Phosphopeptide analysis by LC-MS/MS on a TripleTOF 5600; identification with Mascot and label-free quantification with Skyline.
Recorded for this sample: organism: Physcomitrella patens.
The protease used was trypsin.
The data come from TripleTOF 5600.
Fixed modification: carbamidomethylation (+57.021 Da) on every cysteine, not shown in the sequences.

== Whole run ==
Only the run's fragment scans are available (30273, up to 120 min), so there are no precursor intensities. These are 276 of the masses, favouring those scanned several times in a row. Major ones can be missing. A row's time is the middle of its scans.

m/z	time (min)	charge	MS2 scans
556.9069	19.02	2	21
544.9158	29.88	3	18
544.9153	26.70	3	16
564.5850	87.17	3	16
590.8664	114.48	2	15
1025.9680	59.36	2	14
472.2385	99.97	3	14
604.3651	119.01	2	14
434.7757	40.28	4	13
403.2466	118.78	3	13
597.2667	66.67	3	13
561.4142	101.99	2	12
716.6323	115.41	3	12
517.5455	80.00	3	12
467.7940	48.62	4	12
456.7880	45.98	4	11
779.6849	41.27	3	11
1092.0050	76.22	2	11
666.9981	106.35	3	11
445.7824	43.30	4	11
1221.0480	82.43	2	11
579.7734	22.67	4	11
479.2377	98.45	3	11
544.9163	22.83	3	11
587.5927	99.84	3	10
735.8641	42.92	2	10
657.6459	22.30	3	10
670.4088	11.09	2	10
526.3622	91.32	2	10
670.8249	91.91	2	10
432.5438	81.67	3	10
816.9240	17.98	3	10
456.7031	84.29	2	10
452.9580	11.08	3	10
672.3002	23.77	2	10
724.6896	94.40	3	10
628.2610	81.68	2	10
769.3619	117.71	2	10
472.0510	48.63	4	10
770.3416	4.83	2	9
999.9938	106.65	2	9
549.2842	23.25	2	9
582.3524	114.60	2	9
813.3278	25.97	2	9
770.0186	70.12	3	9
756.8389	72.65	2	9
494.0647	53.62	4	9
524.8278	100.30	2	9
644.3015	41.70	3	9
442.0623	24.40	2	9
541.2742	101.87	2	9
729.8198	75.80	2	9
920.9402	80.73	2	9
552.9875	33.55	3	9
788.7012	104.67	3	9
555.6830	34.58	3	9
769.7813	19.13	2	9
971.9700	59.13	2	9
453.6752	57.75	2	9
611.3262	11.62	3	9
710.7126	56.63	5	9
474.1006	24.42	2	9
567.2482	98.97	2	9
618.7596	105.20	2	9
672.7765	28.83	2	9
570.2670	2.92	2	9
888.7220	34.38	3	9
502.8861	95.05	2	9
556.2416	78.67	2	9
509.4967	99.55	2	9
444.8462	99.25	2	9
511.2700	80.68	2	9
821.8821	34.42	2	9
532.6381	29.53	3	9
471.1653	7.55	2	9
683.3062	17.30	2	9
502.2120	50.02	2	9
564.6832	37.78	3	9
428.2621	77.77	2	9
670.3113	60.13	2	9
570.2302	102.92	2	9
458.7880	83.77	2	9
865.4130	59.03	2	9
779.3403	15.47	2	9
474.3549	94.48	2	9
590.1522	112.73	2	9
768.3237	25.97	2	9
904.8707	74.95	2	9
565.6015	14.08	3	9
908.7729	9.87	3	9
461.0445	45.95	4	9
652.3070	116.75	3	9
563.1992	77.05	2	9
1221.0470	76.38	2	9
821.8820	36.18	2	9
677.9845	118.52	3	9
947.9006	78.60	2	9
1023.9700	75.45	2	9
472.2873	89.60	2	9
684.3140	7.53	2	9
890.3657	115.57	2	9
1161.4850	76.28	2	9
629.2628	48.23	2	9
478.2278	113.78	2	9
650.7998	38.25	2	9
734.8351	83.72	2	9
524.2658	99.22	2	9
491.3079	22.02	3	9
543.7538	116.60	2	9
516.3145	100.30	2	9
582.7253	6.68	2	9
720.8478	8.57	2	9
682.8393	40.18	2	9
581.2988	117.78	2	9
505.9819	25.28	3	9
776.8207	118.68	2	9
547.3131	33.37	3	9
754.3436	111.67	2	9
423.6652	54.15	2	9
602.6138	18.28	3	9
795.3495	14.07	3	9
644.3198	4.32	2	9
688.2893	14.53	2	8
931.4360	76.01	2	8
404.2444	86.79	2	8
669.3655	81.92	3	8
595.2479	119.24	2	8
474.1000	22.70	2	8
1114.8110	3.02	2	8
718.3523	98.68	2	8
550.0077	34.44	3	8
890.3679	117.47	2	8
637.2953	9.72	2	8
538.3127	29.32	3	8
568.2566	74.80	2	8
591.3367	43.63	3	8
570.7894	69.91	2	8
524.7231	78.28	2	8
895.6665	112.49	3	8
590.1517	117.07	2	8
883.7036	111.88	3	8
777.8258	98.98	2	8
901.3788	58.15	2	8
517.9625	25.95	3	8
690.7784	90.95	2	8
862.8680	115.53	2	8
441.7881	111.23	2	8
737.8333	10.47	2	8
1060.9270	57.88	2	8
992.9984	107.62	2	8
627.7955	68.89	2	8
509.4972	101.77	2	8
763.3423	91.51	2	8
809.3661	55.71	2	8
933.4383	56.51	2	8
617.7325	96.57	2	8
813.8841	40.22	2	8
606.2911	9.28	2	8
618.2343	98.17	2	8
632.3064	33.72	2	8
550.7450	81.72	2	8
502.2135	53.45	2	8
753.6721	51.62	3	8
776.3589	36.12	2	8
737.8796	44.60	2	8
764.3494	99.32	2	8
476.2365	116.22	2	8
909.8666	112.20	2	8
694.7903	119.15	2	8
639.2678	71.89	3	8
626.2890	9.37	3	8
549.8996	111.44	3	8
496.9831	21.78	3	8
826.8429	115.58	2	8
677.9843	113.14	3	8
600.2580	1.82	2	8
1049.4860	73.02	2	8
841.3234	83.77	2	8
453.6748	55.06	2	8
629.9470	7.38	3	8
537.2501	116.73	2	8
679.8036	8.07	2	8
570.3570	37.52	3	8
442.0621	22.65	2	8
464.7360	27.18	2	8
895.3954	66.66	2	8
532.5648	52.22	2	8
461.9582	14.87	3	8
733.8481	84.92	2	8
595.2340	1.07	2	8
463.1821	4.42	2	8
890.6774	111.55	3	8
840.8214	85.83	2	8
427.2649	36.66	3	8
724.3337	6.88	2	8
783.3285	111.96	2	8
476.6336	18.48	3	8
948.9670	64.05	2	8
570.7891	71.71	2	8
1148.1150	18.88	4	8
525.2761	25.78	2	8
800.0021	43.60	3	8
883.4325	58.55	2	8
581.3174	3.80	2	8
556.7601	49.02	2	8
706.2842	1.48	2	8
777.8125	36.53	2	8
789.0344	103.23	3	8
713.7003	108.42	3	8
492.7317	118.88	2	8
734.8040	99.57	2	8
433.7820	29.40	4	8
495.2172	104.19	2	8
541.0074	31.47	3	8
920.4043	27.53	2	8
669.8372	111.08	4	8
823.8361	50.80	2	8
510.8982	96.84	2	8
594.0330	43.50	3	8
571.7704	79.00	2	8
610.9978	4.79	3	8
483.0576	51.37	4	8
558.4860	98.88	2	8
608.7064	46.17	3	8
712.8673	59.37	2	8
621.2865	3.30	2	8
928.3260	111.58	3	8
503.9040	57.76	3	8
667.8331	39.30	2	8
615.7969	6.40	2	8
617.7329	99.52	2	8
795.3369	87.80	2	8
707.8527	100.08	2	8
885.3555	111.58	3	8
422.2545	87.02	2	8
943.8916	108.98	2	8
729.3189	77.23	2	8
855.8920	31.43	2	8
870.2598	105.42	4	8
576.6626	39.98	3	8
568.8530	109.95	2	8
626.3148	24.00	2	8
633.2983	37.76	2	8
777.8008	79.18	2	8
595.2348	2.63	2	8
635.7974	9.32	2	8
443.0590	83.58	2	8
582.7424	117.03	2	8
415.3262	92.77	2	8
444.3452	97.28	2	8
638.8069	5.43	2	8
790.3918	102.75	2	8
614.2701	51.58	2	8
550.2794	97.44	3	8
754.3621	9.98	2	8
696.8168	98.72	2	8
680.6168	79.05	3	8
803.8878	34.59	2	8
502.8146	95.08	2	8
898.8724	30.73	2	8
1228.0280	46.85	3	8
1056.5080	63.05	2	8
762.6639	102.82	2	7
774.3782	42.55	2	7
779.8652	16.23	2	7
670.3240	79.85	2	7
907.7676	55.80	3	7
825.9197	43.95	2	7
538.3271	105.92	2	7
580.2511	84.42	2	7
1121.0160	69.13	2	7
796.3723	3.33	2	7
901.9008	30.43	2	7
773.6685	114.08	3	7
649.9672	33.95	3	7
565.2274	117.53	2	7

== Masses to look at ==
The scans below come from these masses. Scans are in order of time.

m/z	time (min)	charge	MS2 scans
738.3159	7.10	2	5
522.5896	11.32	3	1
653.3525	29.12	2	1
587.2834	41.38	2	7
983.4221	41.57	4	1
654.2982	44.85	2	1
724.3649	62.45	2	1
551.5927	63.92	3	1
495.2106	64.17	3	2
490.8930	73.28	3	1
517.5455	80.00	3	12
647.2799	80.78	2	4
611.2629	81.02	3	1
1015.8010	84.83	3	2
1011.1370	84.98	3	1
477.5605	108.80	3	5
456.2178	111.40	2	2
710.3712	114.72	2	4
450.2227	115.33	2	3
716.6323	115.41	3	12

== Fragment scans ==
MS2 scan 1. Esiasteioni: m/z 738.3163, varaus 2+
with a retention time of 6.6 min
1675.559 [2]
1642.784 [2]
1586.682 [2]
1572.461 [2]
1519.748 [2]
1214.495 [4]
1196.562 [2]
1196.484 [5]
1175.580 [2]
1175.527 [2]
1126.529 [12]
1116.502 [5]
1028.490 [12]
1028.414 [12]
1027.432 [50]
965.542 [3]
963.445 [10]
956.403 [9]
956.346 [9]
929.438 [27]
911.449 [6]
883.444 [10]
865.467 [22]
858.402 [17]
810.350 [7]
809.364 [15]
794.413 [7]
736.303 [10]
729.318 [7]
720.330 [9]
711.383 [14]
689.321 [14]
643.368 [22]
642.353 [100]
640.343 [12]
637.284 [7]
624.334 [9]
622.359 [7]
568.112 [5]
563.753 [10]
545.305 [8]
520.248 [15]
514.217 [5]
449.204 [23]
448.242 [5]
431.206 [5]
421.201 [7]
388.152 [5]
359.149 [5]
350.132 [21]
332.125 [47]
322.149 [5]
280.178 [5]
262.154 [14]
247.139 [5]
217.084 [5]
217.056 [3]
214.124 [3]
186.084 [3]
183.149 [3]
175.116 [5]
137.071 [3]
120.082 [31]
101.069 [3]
Peak annotations: 120.08 (Imm-F), 175.12 (y1), 262.15 (y2), 332.13 (b3-H2O), 350.13 (b3), 449.20 (b4), 514.22 (y9²⁺), 520.25 (b5), 545.31 (y5), 563.75 (y10²⁺), 624.33 (y6-H2O), 637.28 (y11²⁺), 642.35 (y6), 689.32 (precursor-H3PO4²⁺), 711.38 (y7-H3PO4), 729.32 (precursor-H2O²⁺), 736.30 (b7-H3PO4), 809.36 (y7), 858.40 (y8-H3PO4), 929.44 (y9-H3PO4), 956.40 (y8), 1027.43 (y9), 1116.50 (b11-H3PO4), 1175.58 (y11-H3PO4), 1196.48 (b11-H2O), 1214.50 (b11)
Putative peptide: DSFVAM(ox)S(ph)PPSVSR (confident)

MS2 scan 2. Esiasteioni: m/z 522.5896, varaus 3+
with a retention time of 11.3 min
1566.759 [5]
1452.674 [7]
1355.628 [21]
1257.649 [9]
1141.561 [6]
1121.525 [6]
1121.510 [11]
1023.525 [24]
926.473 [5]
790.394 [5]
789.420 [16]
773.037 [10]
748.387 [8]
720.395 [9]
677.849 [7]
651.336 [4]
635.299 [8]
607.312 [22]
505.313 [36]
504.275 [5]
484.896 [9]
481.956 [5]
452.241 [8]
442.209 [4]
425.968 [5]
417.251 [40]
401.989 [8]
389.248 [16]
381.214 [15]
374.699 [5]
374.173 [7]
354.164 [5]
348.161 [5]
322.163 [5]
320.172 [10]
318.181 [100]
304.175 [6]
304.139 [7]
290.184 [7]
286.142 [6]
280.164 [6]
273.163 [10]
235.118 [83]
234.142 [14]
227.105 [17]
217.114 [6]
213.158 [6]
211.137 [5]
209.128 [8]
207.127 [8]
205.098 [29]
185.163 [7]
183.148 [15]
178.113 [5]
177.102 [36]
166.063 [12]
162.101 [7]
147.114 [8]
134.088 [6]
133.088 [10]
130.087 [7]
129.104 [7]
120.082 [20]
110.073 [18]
Peak annotations: 110.07 (Imm-H), 120.08 (Imm-F), 129.10 (y1-H2O), 130.09 (y1-NH3), 147.11 (y1), 183.15 (a2), 234.14 (y2), 290.18 (b3-H2O), 374.17 (int(PEF)), 374.70 (b7-H3PO4²⁺), 381.21 (y3), 484.90 (y12³⁺), 607.31 (y5), 677.85 (y12-H3PO4²⁺), 720.40 (y6), 748.39 (b7-H3PO4), 789.42 (y7-H3PO4), 926.47 (y8-H3PO4), 1023.53 (y9-H3PO4), 1121.51 (y9), 1257.65 (y11-H3PO4), 1355.63 (y11), 1452.67 (y12)
Putative peptide: LPPHPHS(ph)LPEFSK (confident)

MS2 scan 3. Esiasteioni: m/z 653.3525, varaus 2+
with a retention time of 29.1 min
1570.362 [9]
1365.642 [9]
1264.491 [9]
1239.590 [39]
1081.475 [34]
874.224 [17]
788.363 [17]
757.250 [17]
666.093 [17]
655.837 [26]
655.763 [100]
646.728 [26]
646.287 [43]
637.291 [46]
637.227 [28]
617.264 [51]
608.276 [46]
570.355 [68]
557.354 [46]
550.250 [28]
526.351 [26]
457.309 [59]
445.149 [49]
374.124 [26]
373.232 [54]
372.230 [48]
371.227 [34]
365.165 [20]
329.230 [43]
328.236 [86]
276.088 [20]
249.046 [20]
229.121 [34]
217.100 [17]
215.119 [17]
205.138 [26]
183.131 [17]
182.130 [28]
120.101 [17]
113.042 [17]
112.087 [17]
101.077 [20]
Peak annotations: no ion series assigned
Putative peptide: no reliable match

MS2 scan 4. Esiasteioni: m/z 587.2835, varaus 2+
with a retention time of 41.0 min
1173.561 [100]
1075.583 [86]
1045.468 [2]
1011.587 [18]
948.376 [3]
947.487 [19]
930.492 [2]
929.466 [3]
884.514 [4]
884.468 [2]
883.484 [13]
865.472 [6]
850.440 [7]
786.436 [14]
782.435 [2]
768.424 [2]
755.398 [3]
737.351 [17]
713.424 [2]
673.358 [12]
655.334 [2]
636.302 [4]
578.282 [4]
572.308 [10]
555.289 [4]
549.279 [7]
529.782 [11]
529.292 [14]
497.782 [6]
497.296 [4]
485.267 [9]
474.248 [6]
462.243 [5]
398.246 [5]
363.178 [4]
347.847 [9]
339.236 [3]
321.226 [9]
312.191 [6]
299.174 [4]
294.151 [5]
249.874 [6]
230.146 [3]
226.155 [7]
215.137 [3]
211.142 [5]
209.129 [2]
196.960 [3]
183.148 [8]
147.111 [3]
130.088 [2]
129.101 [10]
Peak annotations: 129.10 (y1-H2O), 130.09 (y1-NH3), 147.11 (y1), 209.13 (b2-NH3), 226.16 (b2), 294.15 (y2), 312.19 (int(PLT)), 321.23 (b3-H2O), 339.24 (b3), 462.24 (y4-H3PO4), 474.25 (y9-H3PO4²⁺), 549.28 (y5-H3PO4), 578.28 (precursor-H2O²⁺), 636.30 (y6-H3PO4), 713.42 (b7), 737.35 (y7-H3PO4), 782.44 (b8-H3PO4), 850.44 (y8-H3PO4), 929.47 (b9-H3PO4), 947.49 (y9-H3PO4), 1045.47 (y9), 1173.56 (precursor)
Putative peptide: KPLTSSVS(ph)M(ox)K (confident)

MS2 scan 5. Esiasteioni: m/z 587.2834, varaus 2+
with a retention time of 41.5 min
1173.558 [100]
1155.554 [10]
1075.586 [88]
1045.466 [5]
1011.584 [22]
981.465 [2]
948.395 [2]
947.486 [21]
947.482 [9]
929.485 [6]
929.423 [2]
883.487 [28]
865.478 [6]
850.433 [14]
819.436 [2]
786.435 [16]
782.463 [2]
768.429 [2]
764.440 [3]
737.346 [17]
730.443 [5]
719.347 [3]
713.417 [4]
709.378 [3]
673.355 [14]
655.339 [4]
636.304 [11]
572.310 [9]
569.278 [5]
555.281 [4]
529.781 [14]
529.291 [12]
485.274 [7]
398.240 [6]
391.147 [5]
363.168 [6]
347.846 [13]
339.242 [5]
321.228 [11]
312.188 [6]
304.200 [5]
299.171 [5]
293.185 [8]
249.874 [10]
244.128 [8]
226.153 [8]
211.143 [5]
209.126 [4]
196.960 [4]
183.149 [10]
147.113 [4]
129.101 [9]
The same precursor as scan 4. The peaks in common include that scan's b2, b3, b7, y1 and y9.
Peak annotations: 129.10 (y1-H2O), 147.11 (y1), 209.13 (b2-NH3), 226.15 (b2), 299.17 (b6-NH3²⁺), 321.23 (b3-H2O), 339.24 (b3), 363.17 (y3-H3PO4), 555.28 (precursor-CH4SO²⁺), 636.30 (y6-H3PO4), 713.42 (b7), 737.35 (y7-H3PO4), 850.43 (y8-H3PO4), 929.49 (b9-H3PO4), 947.49 (y9-H3PO4), 948.40 (y8), 981.47 (y9-CH4SO), 1045.47 (y9), 1173.56 (precursor)
Putative peptide: KPLTSSVS(ph)M(ox)K (fairly confident)

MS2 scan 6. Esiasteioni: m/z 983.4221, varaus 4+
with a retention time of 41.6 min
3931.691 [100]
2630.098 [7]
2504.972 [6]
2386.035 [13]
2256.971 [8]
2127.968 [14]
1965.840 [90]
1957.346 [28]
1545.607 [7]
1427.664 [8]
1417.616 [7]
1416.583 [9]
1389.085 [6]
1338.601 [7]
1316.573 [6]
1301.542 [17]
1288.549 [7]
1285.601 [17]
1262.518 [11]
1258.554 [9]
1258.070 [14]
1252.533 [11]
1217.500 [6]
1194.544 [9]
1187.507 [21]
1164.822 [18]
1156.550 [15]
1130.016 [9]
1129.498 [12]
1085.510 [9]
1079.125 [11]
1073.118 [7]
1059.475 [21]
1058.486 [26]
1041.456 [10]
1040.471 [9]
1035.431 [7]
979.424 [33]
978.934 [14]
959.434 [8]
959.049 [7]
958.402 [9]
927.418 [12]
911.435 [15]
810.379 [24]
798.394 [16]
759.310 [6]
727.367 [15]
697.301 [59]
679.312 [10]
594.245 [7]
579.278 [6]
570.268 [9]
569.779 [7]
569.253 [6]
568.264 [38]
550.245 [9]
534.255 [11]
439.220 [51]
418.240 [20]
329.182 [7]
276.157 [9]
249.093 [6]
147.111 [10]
Peak annotations: 147.11 (y1), 276.16 (y2), 329.18 (b3), 439.22 (y3), 534.26 (b11-H2O²⁺), 550.25 (y4-H2O), 568.26 (y4), 569.78 (b12-H2O²⁺), 570.27 (b12-NH3²⁺), 697.30 (y5), 727.37 (b7), 798.39 (b8), 810.38 (y6), 911.44 (y7), 958.40 (b27³⁺), 978.93 (precursor-H2O⁴⁺), 1040.47 (y8-H2O), 1041.46 (y8-NH3), 1058.49 (y8), 1085.51 (b11), 1156.55 (b12), 1164.82 (b32³⁺), 1187.51 (y9), 1252.53 (y20²⁺), 1258.07 (b24²⁺), 1285.60 (b13), 1301.54 (y10), 1338.60 (b14-H2O), 1416.58 (y11), 1427.66 (b15), 1545.61 (y12), 1965.84 (precursor²⁺), 2127.97 (b21), 2256.97 (b22), 2386.04 (b23), 2630.10 (b25)
Putative peptide: KAEPETAAEGTAEAAAENKEEEEEDNEM(ox)TLEEYEK (confident)

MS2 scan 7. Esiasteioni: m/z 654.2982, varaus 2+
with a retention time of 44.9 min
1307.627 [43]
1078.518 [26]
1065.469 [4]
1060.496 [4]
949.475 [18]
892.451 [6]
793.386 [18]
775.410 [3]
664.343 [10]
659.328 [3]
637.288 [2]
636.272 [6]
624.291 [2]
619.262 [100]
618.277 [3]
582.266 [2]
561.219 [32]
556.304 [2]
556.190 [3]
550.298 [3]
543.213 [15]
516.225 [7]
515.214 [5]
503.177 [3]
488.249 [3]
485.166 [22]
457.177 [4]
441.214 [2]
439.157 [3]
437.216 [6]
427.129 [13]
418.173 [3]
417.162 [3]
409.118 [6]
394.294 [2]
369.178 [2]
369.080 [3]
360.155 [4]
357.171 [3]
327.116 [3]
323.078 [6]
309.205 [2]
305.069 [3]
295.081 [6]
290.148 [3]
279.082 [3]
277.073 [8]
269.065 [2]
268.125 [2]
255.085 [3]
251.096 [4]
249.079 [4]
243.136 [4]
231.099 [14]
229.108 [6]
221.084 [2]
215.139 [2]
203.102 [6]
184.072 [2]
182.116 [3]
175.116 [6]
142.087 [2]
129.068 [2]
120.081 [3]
Peak annotations: no ion series assigned
Putative peptide: none found

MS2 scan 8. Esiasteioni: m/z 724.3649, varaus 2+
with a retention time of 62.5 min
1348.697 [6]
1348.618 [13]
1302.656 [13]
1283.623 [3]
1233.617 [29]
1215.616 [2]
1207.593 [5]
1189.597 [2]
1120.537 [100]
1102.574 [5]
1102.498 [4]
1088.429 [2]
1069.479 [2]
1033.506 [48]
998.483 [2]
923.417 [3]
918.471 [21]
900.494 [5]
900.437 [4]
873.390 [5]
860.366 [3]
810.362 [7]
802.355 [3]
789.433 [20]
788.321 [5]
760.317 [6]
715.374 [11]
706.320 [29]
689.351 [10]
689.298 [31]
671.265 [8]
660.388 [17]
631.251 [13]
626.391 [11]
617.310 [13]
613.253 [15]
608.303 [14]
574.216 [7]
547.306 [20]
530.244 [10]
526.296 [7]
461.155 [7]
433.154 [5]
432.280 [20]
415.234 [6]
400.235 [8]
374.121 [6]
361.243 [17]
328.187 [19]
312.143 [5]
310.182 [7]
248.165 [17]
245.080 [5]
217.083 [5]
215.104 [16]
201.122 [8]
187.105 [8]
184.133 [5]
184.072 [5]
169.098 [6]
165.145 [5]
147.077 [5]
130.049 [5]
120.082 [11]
Peak annotations: 187.11 (a2), 201.12 (int(LS)), 215.10 (b2), 248.17 (y2), 310.18 (b3-H2O), 328.19 (b3), 361.24 (y3), 374.12 (int(DEE)), 432.28 (y4), 530.24 (b5), 547.31 (y5), 608.30 (y11-H2O²⁺), 617.31 (y11²⁺), 660.39 (y6), 788.32 (b7), 789.43 (y7), 918.47 (y8), 1033.51 (y9), 1069.48 (b10-H2O), 1120.54 (y10), 1215.62 (y11-H2O), 1233.62 (y11), 1283.62 (b12-H2O)
Putative peptide: VDLSDEELDALTK (confident)

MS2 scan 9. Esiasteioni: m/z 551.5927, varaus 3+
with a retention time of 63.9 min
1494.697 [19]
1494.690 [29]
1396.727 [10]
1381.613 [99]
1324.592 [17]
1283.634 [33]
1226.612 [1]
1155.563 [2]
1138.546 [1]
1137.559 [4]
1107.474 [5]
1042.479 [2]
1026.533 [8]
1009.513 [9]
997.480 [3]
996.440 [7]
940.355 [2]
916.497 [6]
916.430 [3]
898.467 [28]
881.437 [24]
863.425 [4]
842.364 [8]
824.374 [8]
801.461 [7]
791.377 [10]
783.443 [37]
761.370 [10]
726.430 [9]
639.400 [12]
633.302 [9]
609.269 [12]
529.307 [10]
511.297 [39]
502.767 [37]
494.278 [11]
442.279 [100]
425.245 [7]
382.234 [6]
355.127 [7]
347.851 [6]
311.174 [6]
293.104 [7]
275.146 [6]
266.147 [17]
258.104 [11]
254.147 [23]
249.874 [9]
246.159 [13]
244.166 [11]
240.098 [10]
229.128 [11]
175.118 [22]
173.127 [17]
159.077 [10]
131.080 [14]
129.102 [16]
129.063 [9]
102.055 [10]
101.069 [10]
Peak annotations: 102.06 (Imm-E), 131.08 (a2), 159.08 (b2), 175.12 (y1), 229.13 (y2-NH3), 244.17 (a3), 246.16 (y2), 254.15 (b3-H2O), 311.17 (b4-H2O), 425.25 (y4-NH3), 442.28 (y4), 511.30 (y5-H3PO4), 609.27 (y5), 639.40 (y6-H3PO4), 726.43 (y7-H3PO4), 783.44 (y8-H3PO4), 791.38 (y15²⁺), 863.43 (y8-H2O), 881.44 (y8), 898.47 (y9-H3PO4), 996.44 (y9), 1026.53 (y10-H3PO4), 1107.47 (y10-NH3), 1155.56 (y11-H3PO4), 1226.61 (y12-H3PO4), 1283.63 (y13-H3PO4), 1324.59 (y12), 1381.61 (y13), 1396.73 (y14-H3PO4), 1494.70 (y14)
Putative peptide: ASLGAEQDGSKS(ph)PVAR (confident)

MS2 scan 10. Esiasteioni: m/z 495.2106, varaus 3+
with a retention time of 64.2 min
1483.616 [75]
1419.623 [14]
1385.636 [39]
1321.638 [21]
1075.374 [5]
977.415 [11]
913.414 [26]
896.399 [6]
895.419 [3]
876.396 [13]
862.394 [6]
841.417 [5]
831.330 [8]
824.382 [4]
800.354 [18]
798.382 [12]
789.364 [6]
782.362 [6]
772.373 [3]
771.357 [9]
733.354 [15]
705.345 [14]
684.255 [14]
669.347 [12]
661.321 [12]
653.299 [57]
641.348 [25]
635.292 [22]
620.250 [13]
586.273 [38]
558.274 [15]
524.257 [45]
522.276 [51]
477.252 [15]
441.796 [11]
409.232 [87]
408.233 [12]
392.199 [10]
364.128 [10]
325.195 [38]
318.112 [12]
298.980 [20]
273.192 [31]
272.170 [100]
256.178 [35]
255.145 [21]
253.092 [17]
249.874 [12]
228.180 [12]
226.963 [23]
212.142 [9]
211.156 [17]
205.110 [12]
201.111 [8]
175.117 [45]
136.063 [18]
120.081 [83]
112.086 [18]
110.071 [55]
Peak annotations: 110.07 (Imm-H), 112.09 (Imm-R-NH3), 120.08 (b2-NH3²⁺), 175.12 (y1), 228.18 (a2), 253.09 (int(DH)), 255.15 (y2-NH3), 256.18 (b2), 272.17 (y2), 325.20 (b3-H3PO4), 392.20 (y3-NH3), 409.23 (y3), 524.26 (y4), 586.27 (b6-H3PO4), 620.25 (b6-CH4SO), 635.29 (y5-H2O), 653.30 (y5), 684.26 (b6), 733.35 (b7-H3PO4), 782.36 (y6-H2O), 800.35 (y6), 831.33 (b7), 862.39 (b8-H3PO4), 896.40 (y8-H2O), 977.42 (b9-H3PO4), 1075.37 (b9), 1483.62 (precursor)
Putative peptide: RVS(ph)M(ox)GGFEDHPR (confident)

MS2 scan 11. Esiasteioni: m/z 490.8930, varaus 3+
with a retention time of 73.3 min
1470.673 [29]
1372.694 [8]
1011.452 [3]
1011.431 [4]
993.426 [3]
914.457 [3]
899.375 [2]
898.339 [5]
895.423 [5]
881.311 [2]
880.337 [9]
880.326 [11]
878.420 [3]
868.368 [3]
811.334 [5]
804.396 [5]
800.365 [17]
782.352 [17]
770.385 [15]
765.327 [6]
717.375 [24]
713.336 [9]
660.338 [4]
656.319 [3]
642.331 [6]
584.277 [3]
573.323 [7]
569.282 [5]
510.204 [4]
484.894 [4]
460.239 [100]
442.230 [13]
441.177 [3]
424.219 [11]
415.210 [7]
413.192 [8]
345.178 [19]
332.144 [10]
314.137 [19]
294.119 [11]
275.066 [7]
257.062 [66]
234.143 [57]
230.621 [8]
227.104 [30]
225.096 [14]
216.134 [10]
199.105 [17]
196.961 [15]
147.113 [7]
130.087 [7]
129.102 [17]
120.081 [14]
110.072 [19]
Peak annotations: 110.07 (Imm-H), 120.08 (Imm-F), 129.10 (y1-H2O), 130.09 (y1-NH3), 147.11 (y1), 199.11 (int(PE-CO)), 216.13 (y2-H2O), 225.10 (int(HS)), 227.10 (int(PE)), 230.62 (y4²⁺), 234.14 (y2), 345.18 (y3-H2O), 442.23 (y4-H2O), 460.24 (y4), 484.89 (precursor-H2O³⁺), 569.28 (b5-H3PO4), 573.32 (y5), 656.32 (b6-H3PO4), 713.34 (b7-H3PO4), 717.38 (y7), 800.37 (b8-H3PO4), 804.40 (y8), 880.34 (b8-H2O), 881.31 (b8-NH3), 898.34 (b8), 993.43 (b9-H2O), 1011.43 (b9)
Putative peptide: KS(ph)HSFSGSIPESK (tentative); KSHS(ph)FSGSIPESK (tentative)

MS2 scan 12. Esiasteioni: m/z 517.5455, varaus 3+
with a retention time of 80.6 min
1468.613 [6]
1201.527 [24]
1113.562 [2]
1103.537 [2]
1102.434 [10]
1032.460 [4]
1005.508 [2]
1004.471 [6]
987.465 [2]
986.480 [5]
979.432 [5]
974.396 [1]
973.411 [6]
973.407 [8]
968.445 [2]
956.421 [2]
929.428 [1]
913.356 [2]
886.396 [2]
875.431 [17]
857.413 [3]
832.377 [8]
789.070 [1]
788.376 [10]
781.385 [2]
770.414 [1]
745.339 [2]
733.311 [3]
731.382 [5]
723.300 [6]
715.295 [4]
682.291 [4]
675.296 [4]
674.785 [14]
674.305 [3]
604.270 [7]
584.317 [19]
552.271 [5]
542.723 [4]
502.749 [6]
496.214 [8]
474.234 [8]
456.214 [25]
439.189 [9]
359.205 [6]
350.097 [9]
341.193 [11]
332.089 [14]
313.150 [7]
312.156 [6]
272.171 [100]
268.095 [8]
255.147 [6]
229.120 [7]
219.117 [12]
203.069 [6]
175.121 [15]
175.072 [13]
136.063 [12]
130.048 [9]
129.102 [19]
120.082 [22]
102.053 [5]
Peak annotations: 120.08 (Imm-F), 175.07 (a2), 175.12 (y1), 203.07 (b2), 229.12 (int(VE)), 255.15 (y2-NH3), 272.17 (y2), 332.09 (b3-H2O), 341.19 (y3-H3PO4), 350.10 (b3), 456.21 (y4-H3PO4), 496.21 (precursor-CH4SO³⁺), 502.75 (y9-H3PO4²⁺), 542.72 (y9-H2O²⁺), 552.27 (y10-H3PO4²⁺), 584.32 (y5-H3PO4), 674.79 (y11²⁺), 682.29 (y5), 731.38 (y6-H3PO4), 875.43 (y8-H3PO4), 886.40 (y7), 973.41 (y8), 979.43 (b9-H2O), 1004.47 (y9-H3PO4), 1103.54 (y10-H3PO4), 1201.53 (y10)
Putative peptide: DSM(ox)VESGFKDS(ph)PR (confident)

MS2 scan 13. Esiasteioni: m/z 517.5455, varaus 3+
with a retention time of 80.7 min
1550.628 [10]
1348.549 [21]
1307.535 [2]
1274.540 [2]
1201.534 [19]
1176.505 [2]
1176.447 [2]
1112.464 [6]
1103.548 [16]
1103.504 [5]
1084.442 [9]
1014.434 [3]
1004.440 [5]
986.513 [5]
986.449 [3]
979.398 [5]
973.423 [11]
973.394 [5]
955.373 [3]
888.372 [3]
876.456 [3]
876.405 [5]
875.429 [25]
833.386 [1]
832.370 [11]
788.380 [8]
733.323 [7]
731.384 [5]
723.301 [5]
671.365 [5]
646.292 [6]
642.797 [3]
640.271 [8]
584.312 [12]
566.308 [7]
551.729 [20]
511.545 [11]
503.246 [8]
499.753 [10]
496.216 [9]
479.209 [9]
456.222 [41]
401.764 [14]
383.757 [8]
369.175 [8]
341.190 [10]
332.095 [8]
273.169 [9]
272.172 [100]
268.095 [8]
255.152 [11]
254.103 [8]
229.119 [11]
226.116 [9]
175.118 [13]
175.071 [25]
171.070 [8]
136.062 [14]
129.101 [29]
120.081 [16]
Same precursor as scan 12 and at about the same time. Shared peaks include that scan's y1, y2, y8 and y10.
Peak annotations: 120.08 (Imm-F), 175.07 (a2), 175.12 (y1), 229.12 (int(VE)), 272.17 (y2), 332.10 (b3-H2O), 341.19 (y3-H3PO4), 456.22 (y4-H3PO4), 511.55 (precursor-H2O³⁺), 551.73 (y9²⁺), 584.31 (y5-H3PO4), 731.38 (y6-H3PO4), 875.43 (y8-H3PO4), 973.42 (y8), 1084.44 (y9-H2O), 1103.55 (y10-H3PO4), 1112.46 (b10), 1201.53 (y10), 1348.55 (y11), 1550.63 (precursor)
Putative peptide: DSM(ox)VESGFKDS(ph)PR (confident)

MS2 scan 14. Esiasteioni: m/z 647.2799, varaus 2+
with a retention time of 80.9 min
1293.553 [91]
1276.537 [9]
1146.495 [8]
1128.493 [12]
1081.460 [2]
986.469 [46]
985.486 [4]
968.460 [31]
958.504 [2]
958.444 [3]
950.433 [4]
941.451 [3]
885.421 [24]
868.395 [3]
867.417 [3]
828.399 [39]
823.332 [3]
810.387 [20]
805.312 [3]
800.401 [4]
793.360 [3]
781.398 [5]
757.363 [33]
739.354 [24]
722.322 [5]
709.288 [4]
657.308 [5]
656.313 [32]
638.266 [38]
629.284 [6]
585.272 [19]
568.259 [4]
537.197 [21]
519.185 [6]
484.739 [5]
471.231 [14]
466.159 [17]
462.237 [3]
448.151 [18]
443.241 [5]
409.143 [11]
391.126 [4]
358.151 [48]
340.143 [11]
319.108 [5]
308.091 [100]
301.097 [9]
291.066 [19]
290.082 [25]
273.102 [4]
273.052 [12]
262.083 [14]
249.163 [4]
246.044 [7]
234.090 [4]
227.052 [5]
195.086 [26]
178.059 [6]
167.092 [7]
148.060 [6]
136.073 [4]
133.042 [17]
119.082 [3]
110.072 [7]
Peak annotations: 110.07 (Imm-H), 133.04 (Imm-C(cam)), 148.06 (y1), 167.09 (a2), 195.09 (b2), 234.09 (int(TC-CO)), 262.08 (int(TC)), 290.08 (y2-H2O), 301.10 (int(GTC-H2O)), 308.09 (y2), 319.11 (int(GTC)), 340.14 (b3-H2O), 358.15 (b3), 391.13 (y3-H2O), 409.14 (y3), 443.24 (a4), 448.15 (y4-H2O), 462.24 (int(YLNA)), 466.16 (y4), 471.23 (b4), 484.74 (b10-H2O²⁺), 519.19 (y5-H2O), 537.20 (y5), 585.27 (b5), 638.27 (precursor-H2O²⁺), 656.31 (b6), 709.29 (y7), 739.35 (b7-H2O), 757.36 (b7), 800.40 (a8), 805.31 (y8-H2O), 810.39 (b8-H2O), 823.33 (y8), 828.40 (b8), 867.42 (b9-H2O), 868.40 (b9-NH3), 885.42 (b9), 968.46 (b10-H2O), 986.47 (b10), 1081.46 (y10-H2O), 1128.49 (b11-H2O), 1146.50 (b11), 1293.55 (precursor)
Putative peptide: GHYLNATAGTCE (confident)

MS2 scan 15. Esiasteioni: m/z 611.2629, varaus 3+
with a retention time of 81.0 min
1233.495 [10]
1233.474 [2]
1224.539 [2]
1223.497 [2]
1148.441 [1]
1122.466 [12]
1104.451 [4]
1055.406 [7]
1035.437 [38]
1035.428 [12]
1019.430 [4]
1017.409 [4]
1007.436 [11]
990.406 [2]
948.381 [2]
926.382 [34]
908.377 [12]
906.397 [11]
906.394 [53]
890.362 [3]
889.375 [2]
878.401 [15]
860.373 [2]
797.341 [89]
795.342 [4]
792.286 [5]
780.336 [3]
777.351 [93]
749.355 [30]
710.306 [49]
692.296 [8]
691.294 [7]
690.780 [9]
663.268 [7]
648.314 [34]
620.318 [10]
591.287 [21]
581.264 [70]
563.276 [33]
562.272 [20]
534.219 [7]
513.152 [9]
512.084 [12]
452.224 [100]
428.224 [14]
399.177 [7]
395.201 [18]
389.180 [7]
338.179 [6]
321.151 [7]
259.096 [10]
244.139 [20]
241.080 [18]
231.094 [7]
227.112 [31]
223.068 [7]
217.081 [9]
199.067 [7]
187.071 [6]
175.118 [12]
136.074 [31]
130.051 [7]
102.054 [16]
Peak annotations: 102.05 (Imm-E), 136.07 (Imm-Y), 175.12 (y1), 187.07 (int(GE)), 217.08 (int(ES)), 227.11 (b2-NH3), 244.14 (b2), 321.15 (y2-NH3), 338.18 (y2), 389.18 (b7²⁺), 395.20 (y3), 399.18 (y7²⁺), 428.22 (b4), 452.22 (y4), 534.22 (int(PSYGE)), 581.26 (y5), 591.29 (b5), 620.32 (a6), 648.31 (b6), 690.78 (b12²⁺), 692.30 (y6-H2O), 710.31 (y6), 749.36 (a7), 777.35 (b7), 797.34 (y7), 878.40 (a8), 889.38 (b8-NH3), 906.39 (b8), 908.38 (y8-H2O), 926.38 (y8), 1007.44 (a9), 1035.44 (b9), 1104.45 (b10-H2O), 1122.47 (b10), 1233.50 (b11-H2O)
Putative peptide: SRPSYGEEESEEGGYR (confident)

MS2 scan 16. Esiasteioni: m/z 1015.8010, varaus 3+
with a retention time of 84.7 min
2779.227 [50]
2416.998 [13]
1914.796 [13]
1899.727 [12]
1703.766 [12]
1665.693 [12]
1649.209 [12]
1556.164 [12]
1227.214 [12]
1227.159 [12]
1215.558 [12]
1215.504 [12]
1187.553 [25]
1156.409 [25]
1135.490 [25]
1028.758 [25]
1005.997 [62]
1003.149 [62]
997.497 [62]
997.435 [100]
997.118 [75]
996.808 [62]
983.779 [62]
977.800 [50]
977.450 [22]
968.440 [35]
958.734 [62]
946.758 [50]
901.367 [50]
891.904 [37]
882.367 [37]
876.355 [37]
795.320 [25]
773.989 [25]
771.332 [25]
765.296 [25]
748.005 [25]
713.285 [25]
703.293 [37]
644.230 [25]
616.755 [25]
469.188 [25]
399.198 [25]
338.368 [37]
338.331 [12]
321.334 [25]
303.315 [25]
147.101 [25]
Peak annotations: no ion series assigned
Putative peptide: unidentified

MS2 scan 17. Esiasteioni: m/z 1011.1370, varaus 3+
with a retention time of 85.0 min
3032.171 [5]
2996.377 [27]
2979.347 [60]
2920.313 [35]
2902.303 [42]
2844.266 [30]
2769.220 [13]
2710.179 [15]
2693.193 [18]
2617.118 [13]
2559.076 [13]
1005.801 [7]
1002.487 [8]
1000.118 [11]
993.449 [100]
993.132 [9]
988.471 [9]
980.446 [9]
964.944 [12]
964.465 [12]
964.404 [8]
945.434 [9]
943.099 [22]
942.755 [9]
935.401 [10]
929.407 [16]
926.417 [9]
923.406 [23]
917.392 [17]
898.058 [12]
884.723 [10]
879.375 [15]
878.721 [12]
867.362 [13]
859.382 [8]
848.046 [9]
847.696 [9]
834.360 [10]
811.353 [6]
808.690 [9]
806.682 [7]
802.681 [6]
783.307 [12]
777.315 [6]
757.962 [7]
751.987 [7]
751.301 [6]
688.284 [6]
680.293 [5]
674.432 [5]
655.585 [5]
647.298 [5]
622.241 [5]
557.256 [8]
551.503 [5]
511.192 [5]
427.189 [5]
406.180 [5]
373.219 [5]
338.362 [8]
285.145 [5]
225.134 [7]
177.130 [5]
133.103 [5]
Peak annotations: no ion series assigned
Putative peptide: no confident match

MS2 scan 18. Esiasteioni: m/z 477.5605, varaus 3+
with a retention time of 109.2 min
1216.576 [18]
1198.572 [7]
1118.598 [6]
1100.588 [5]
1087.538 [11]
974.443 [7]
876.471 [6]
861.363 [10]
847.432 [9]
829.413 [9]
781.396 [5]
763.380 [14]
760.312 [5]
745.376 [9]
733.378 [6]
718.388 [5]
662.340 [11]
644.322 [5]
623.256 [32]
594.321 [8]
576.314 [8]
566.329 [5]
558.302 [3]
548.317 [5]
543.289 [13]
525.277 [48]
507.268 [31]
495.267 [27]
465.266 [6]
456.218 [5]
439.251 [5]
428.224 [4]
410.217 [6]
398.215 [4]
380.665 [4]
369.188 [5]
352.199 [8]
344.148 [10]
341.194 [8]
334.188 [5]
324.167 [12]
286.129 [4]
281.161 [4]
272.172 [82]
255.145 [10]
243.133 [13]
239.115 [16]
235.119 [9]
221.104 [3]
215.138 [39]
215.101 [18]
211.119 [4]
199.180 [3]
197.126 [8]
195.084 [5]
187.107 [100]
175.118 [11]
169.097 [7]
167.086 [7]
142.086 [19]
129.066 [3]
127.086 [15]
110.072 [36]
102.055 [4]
Peak annotations: 102.06 (Imm-E), 110.07 (Imm-H), 175.12 (y1), 187.11 (a2), 211.12 (int(TH-CO)), 215.10 (b2), 215.14 (int(IT)), 221.10 (int(TH-H2O)), 235.12 (int(HP)), 239.12 (int(TH)), 243.13 (int(EI)), 255.15 (y2-NH3), 272.17 (y2), 334.19 (int(ITH-H2O)), 341.19 (y3-H3PO4), 344.15 (b3), 352.20 (int(ITH)), 380.67 (y6²⁺), 428.22 (y4-H3PO4), 525.28 (y5-H3PO4), 623.26 (y5), 662.34 (y6-H3PO4), 760.31 (y6), 763.38 (y7-H3PO4), 861.36 (y7), 876.47 (y8-H3PO4), 974.44 (y8), 1087.54 (y9), 1118.60 (y10-H3PO4), 1198.57 (y10-H2O), 1216.58 (y10)
Putative peptide: DVEIITHPSS(ph)PR (fairly confident)

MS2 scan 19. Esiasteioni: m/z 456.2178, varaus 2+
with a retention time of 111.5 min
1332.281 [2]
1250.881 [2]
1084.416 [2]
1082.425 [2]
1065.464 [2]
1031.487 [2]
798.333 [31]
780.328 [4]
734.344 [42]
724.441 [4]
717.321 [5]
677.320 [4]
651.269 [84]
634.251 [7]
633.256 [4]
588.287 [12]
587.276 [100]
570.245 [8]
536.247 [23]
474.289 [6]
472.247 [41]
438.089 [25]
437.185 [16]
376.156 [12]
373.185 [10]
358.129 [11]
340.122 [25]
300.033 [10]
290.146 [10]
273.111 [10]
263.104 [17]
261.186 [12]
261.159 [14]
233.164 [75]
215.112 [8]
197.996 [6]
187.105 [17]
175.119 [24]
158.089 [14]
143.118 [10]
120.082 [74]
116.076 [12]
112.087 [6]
Peak annotations: 112.09 (Imm-R-NH3), 120.08 (Imm-F), 158.09 (y1-NH3), 175.12 (y1), 233.16 (a2), 261.16 (b2), 263.10 (int(FD)), 290.15 (y2), 437.19 (y3), 472.25 (y4-CH4SO), 536.25 (y4), 587.28 (y5-CH4SO), 633.26 (y5-H2O), 634.25 (y5-NH3), 651.27 (y5), 734.34 (y6-CH4SO), 780.33 (y6-H2O), 798.33 (y6)
Putative peptide: LFDVM(ox)DR (confident)

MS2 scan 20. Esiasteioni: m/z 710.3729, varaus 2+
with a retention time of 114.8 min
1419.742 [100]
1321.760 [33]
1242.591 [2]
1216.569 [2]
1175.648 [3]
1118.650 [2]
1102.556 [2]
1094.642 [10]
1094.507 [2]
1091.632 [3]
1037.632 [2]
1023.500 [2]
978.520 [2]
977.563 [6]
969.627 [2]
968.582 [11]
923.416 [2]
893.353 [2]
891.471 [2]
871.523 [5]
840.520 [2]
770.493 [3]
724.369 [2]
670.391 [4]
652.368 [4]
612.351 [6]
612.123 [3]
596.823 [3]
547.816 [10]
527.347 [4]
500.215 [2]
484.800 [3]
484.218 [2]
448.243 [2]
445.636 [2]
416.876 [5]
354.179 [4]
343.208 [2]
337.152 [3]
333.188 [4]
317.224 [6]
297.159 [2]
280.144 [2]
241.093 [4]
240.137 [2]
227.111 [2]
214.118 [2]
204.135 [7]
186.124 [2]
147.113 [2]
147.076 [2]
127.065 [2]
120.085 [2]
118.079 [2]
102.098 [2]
Peak annotations: 147.11 (y1), 186.12 (y2-H2O), 204.14 (y2), 317.22 (y3), 354.18 (b5-H3PO4), 484.80 (y9²⁺), 527.35 (y5), 547.82 (y11-H3PO4²⁺), 770.49 (y7), 871.52 (y8), 968.58 (y9), 1094.64 (y11-H3PO4), 1118.65 (b12-H3PO4), 1175.65 (b13-H3PO4), 1419.74 (precursor)
Putative peptide: GGIGS(ph)PTSRPLIGK (confident)

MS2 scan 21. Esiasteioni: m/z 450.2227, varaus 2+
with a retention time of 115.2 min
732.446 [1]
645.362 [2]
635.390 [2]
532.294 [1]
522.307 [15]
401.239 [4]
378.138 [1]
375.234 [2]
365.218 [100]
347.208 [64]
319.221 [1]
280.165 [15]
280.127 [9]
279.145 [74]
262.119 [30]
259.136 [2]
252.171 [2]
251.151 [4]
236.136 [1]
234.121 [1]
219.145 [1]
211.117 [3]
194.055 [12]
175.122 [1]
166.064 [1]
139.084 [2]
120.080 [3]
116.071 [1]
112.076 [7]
Peak annotations: 120.08 (Imm-F), 175.12 (y1), 259.14 (y2-NH3), 280.17 (b3-H3PO4), 375.23 (y3), 378.14 (b3), 401.24 (precursor-H3PO4²⁺), 522.31 (y4), 635.39 (y5), 732.45 (y6)
Putative peptide: S(ph)PIFVTR (fairly confident)

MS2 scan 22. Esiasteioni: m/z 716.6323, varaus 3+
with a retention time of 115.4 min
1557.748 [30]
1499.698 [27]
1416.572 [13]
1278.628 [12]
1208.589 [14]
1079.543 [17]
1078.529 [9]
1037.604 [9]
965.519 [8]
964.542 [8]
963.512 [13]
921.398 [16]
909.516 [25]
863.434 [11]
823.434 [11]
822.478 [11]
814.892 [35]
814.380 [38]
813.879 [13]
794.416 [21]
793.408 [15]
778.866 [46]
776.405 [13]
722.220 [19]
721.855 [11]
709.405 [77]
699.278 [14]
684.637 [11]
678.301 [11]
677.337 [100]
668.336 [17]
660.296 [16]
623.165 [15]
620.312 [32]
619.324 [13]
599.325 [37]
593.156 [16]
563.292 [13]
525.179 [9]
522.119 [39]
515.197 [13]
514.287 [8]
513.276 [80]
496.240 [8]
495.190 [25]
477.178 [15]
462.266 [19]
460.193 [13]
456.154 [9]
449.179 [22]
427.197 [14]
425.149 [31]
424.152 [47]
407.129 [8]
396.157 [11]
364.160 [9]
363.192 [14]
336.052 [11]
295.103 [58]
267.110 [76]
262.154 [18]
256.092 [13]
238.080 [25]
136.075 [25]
Peak annotations: 136.08 (Imm-Y), 238.08 (b3-H3PO4), 262.15 (y2), 295.10 (b4-H3PO4), 363.19 (y3), 424.15 (b5-H3PO4), 462.27 (y4), 495.19 (b6-H3PO4), 522.12 (b5), 593.16 (b6), 599.33 (y5), 793.41 (y7), 813.88 (y16²⁺), 963.51 (y9), 1078.53 (y10), 1278.63 (y12)
Putative peptide: (pyro)-QGS(ph)GEAGGYAEDGIGHHVTSR (confident)

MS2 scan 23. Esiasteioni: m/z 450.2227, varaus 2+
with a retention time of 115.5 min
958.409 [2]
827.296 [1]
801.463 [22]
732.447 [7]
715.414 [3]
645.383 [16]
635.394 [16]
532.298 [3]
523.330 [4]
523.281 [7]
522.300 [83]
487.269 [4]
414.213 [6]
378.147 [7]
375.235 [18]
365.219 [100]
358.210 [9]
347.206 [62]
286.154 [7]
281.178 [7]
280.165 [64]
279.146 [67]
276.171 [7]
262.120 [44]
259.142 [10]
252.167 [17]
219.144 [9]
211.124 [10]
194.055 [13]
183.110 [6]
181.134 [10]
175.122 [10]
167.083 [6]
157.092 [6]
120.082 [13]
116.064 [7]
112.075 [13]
The same precursor as scan 21 and at about the same time. Shared peaks include that scan's b3, y1, y3, y4, y5 and y6.
Peak annotations: 120.08 (Imm-F), 167.08 (b2-H3PO4), 175.12 (y1), 259.14 (y2-NH3), 276.17 (y2), 280.17 (b3-H3PO4), 358.21 (y3-NH3), 375.24 (y3), 378.15 (b3), 522.30 (y4), 635.39 (y5), 715.41 (y6-NH3), 732.45 (y6)
Putative peptide: S(ph)PIFVTR (confident)

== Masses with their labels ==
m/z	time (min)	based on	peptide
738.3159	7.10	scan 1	DSFVAM(ox)S(ph)PPSVSR
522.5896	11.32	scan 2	LPPHPHS(ph)LPEFSK
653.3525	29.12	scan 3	not assigned
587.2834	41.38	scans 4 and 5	KPLTSSVS(ph)M(ox)K
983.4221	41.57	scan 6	KAEPETAAEGTAEAAAENKEEEEEDNEM(ox)TLEEYEK
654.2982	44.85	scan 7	not assigned
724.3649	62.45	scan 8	VDLSDEELDALTK
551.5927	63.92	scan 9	ASLGAEQDGSKS(ph)PVAR
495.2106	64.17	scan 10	RVS(ph)M(ox)GGFEDHPR
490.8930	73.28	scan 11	KS(ph)HSFSGSIPESK (site uncertain)
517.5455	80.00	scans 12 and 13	DSM(ox)VESGFKDS(ph)PR
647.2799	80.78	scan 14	GHYLNATAGTCE
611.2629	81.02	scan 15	SRPSYGEEESEEGGYR
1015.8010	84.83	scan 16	not assigned
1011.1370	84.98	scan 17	not assigned
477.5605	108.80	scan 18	DVEIITHPSS(ph)PR
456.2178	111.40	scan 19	LFDVM(ox)DR
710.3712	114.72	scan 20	GGIGS(ph)PTSRPLIGK
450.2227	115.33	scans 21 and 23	S(ph)PIFVTR
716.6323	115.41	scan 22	(pyro)-QGS(ph)GEAGGYAEDGIGHHVTSR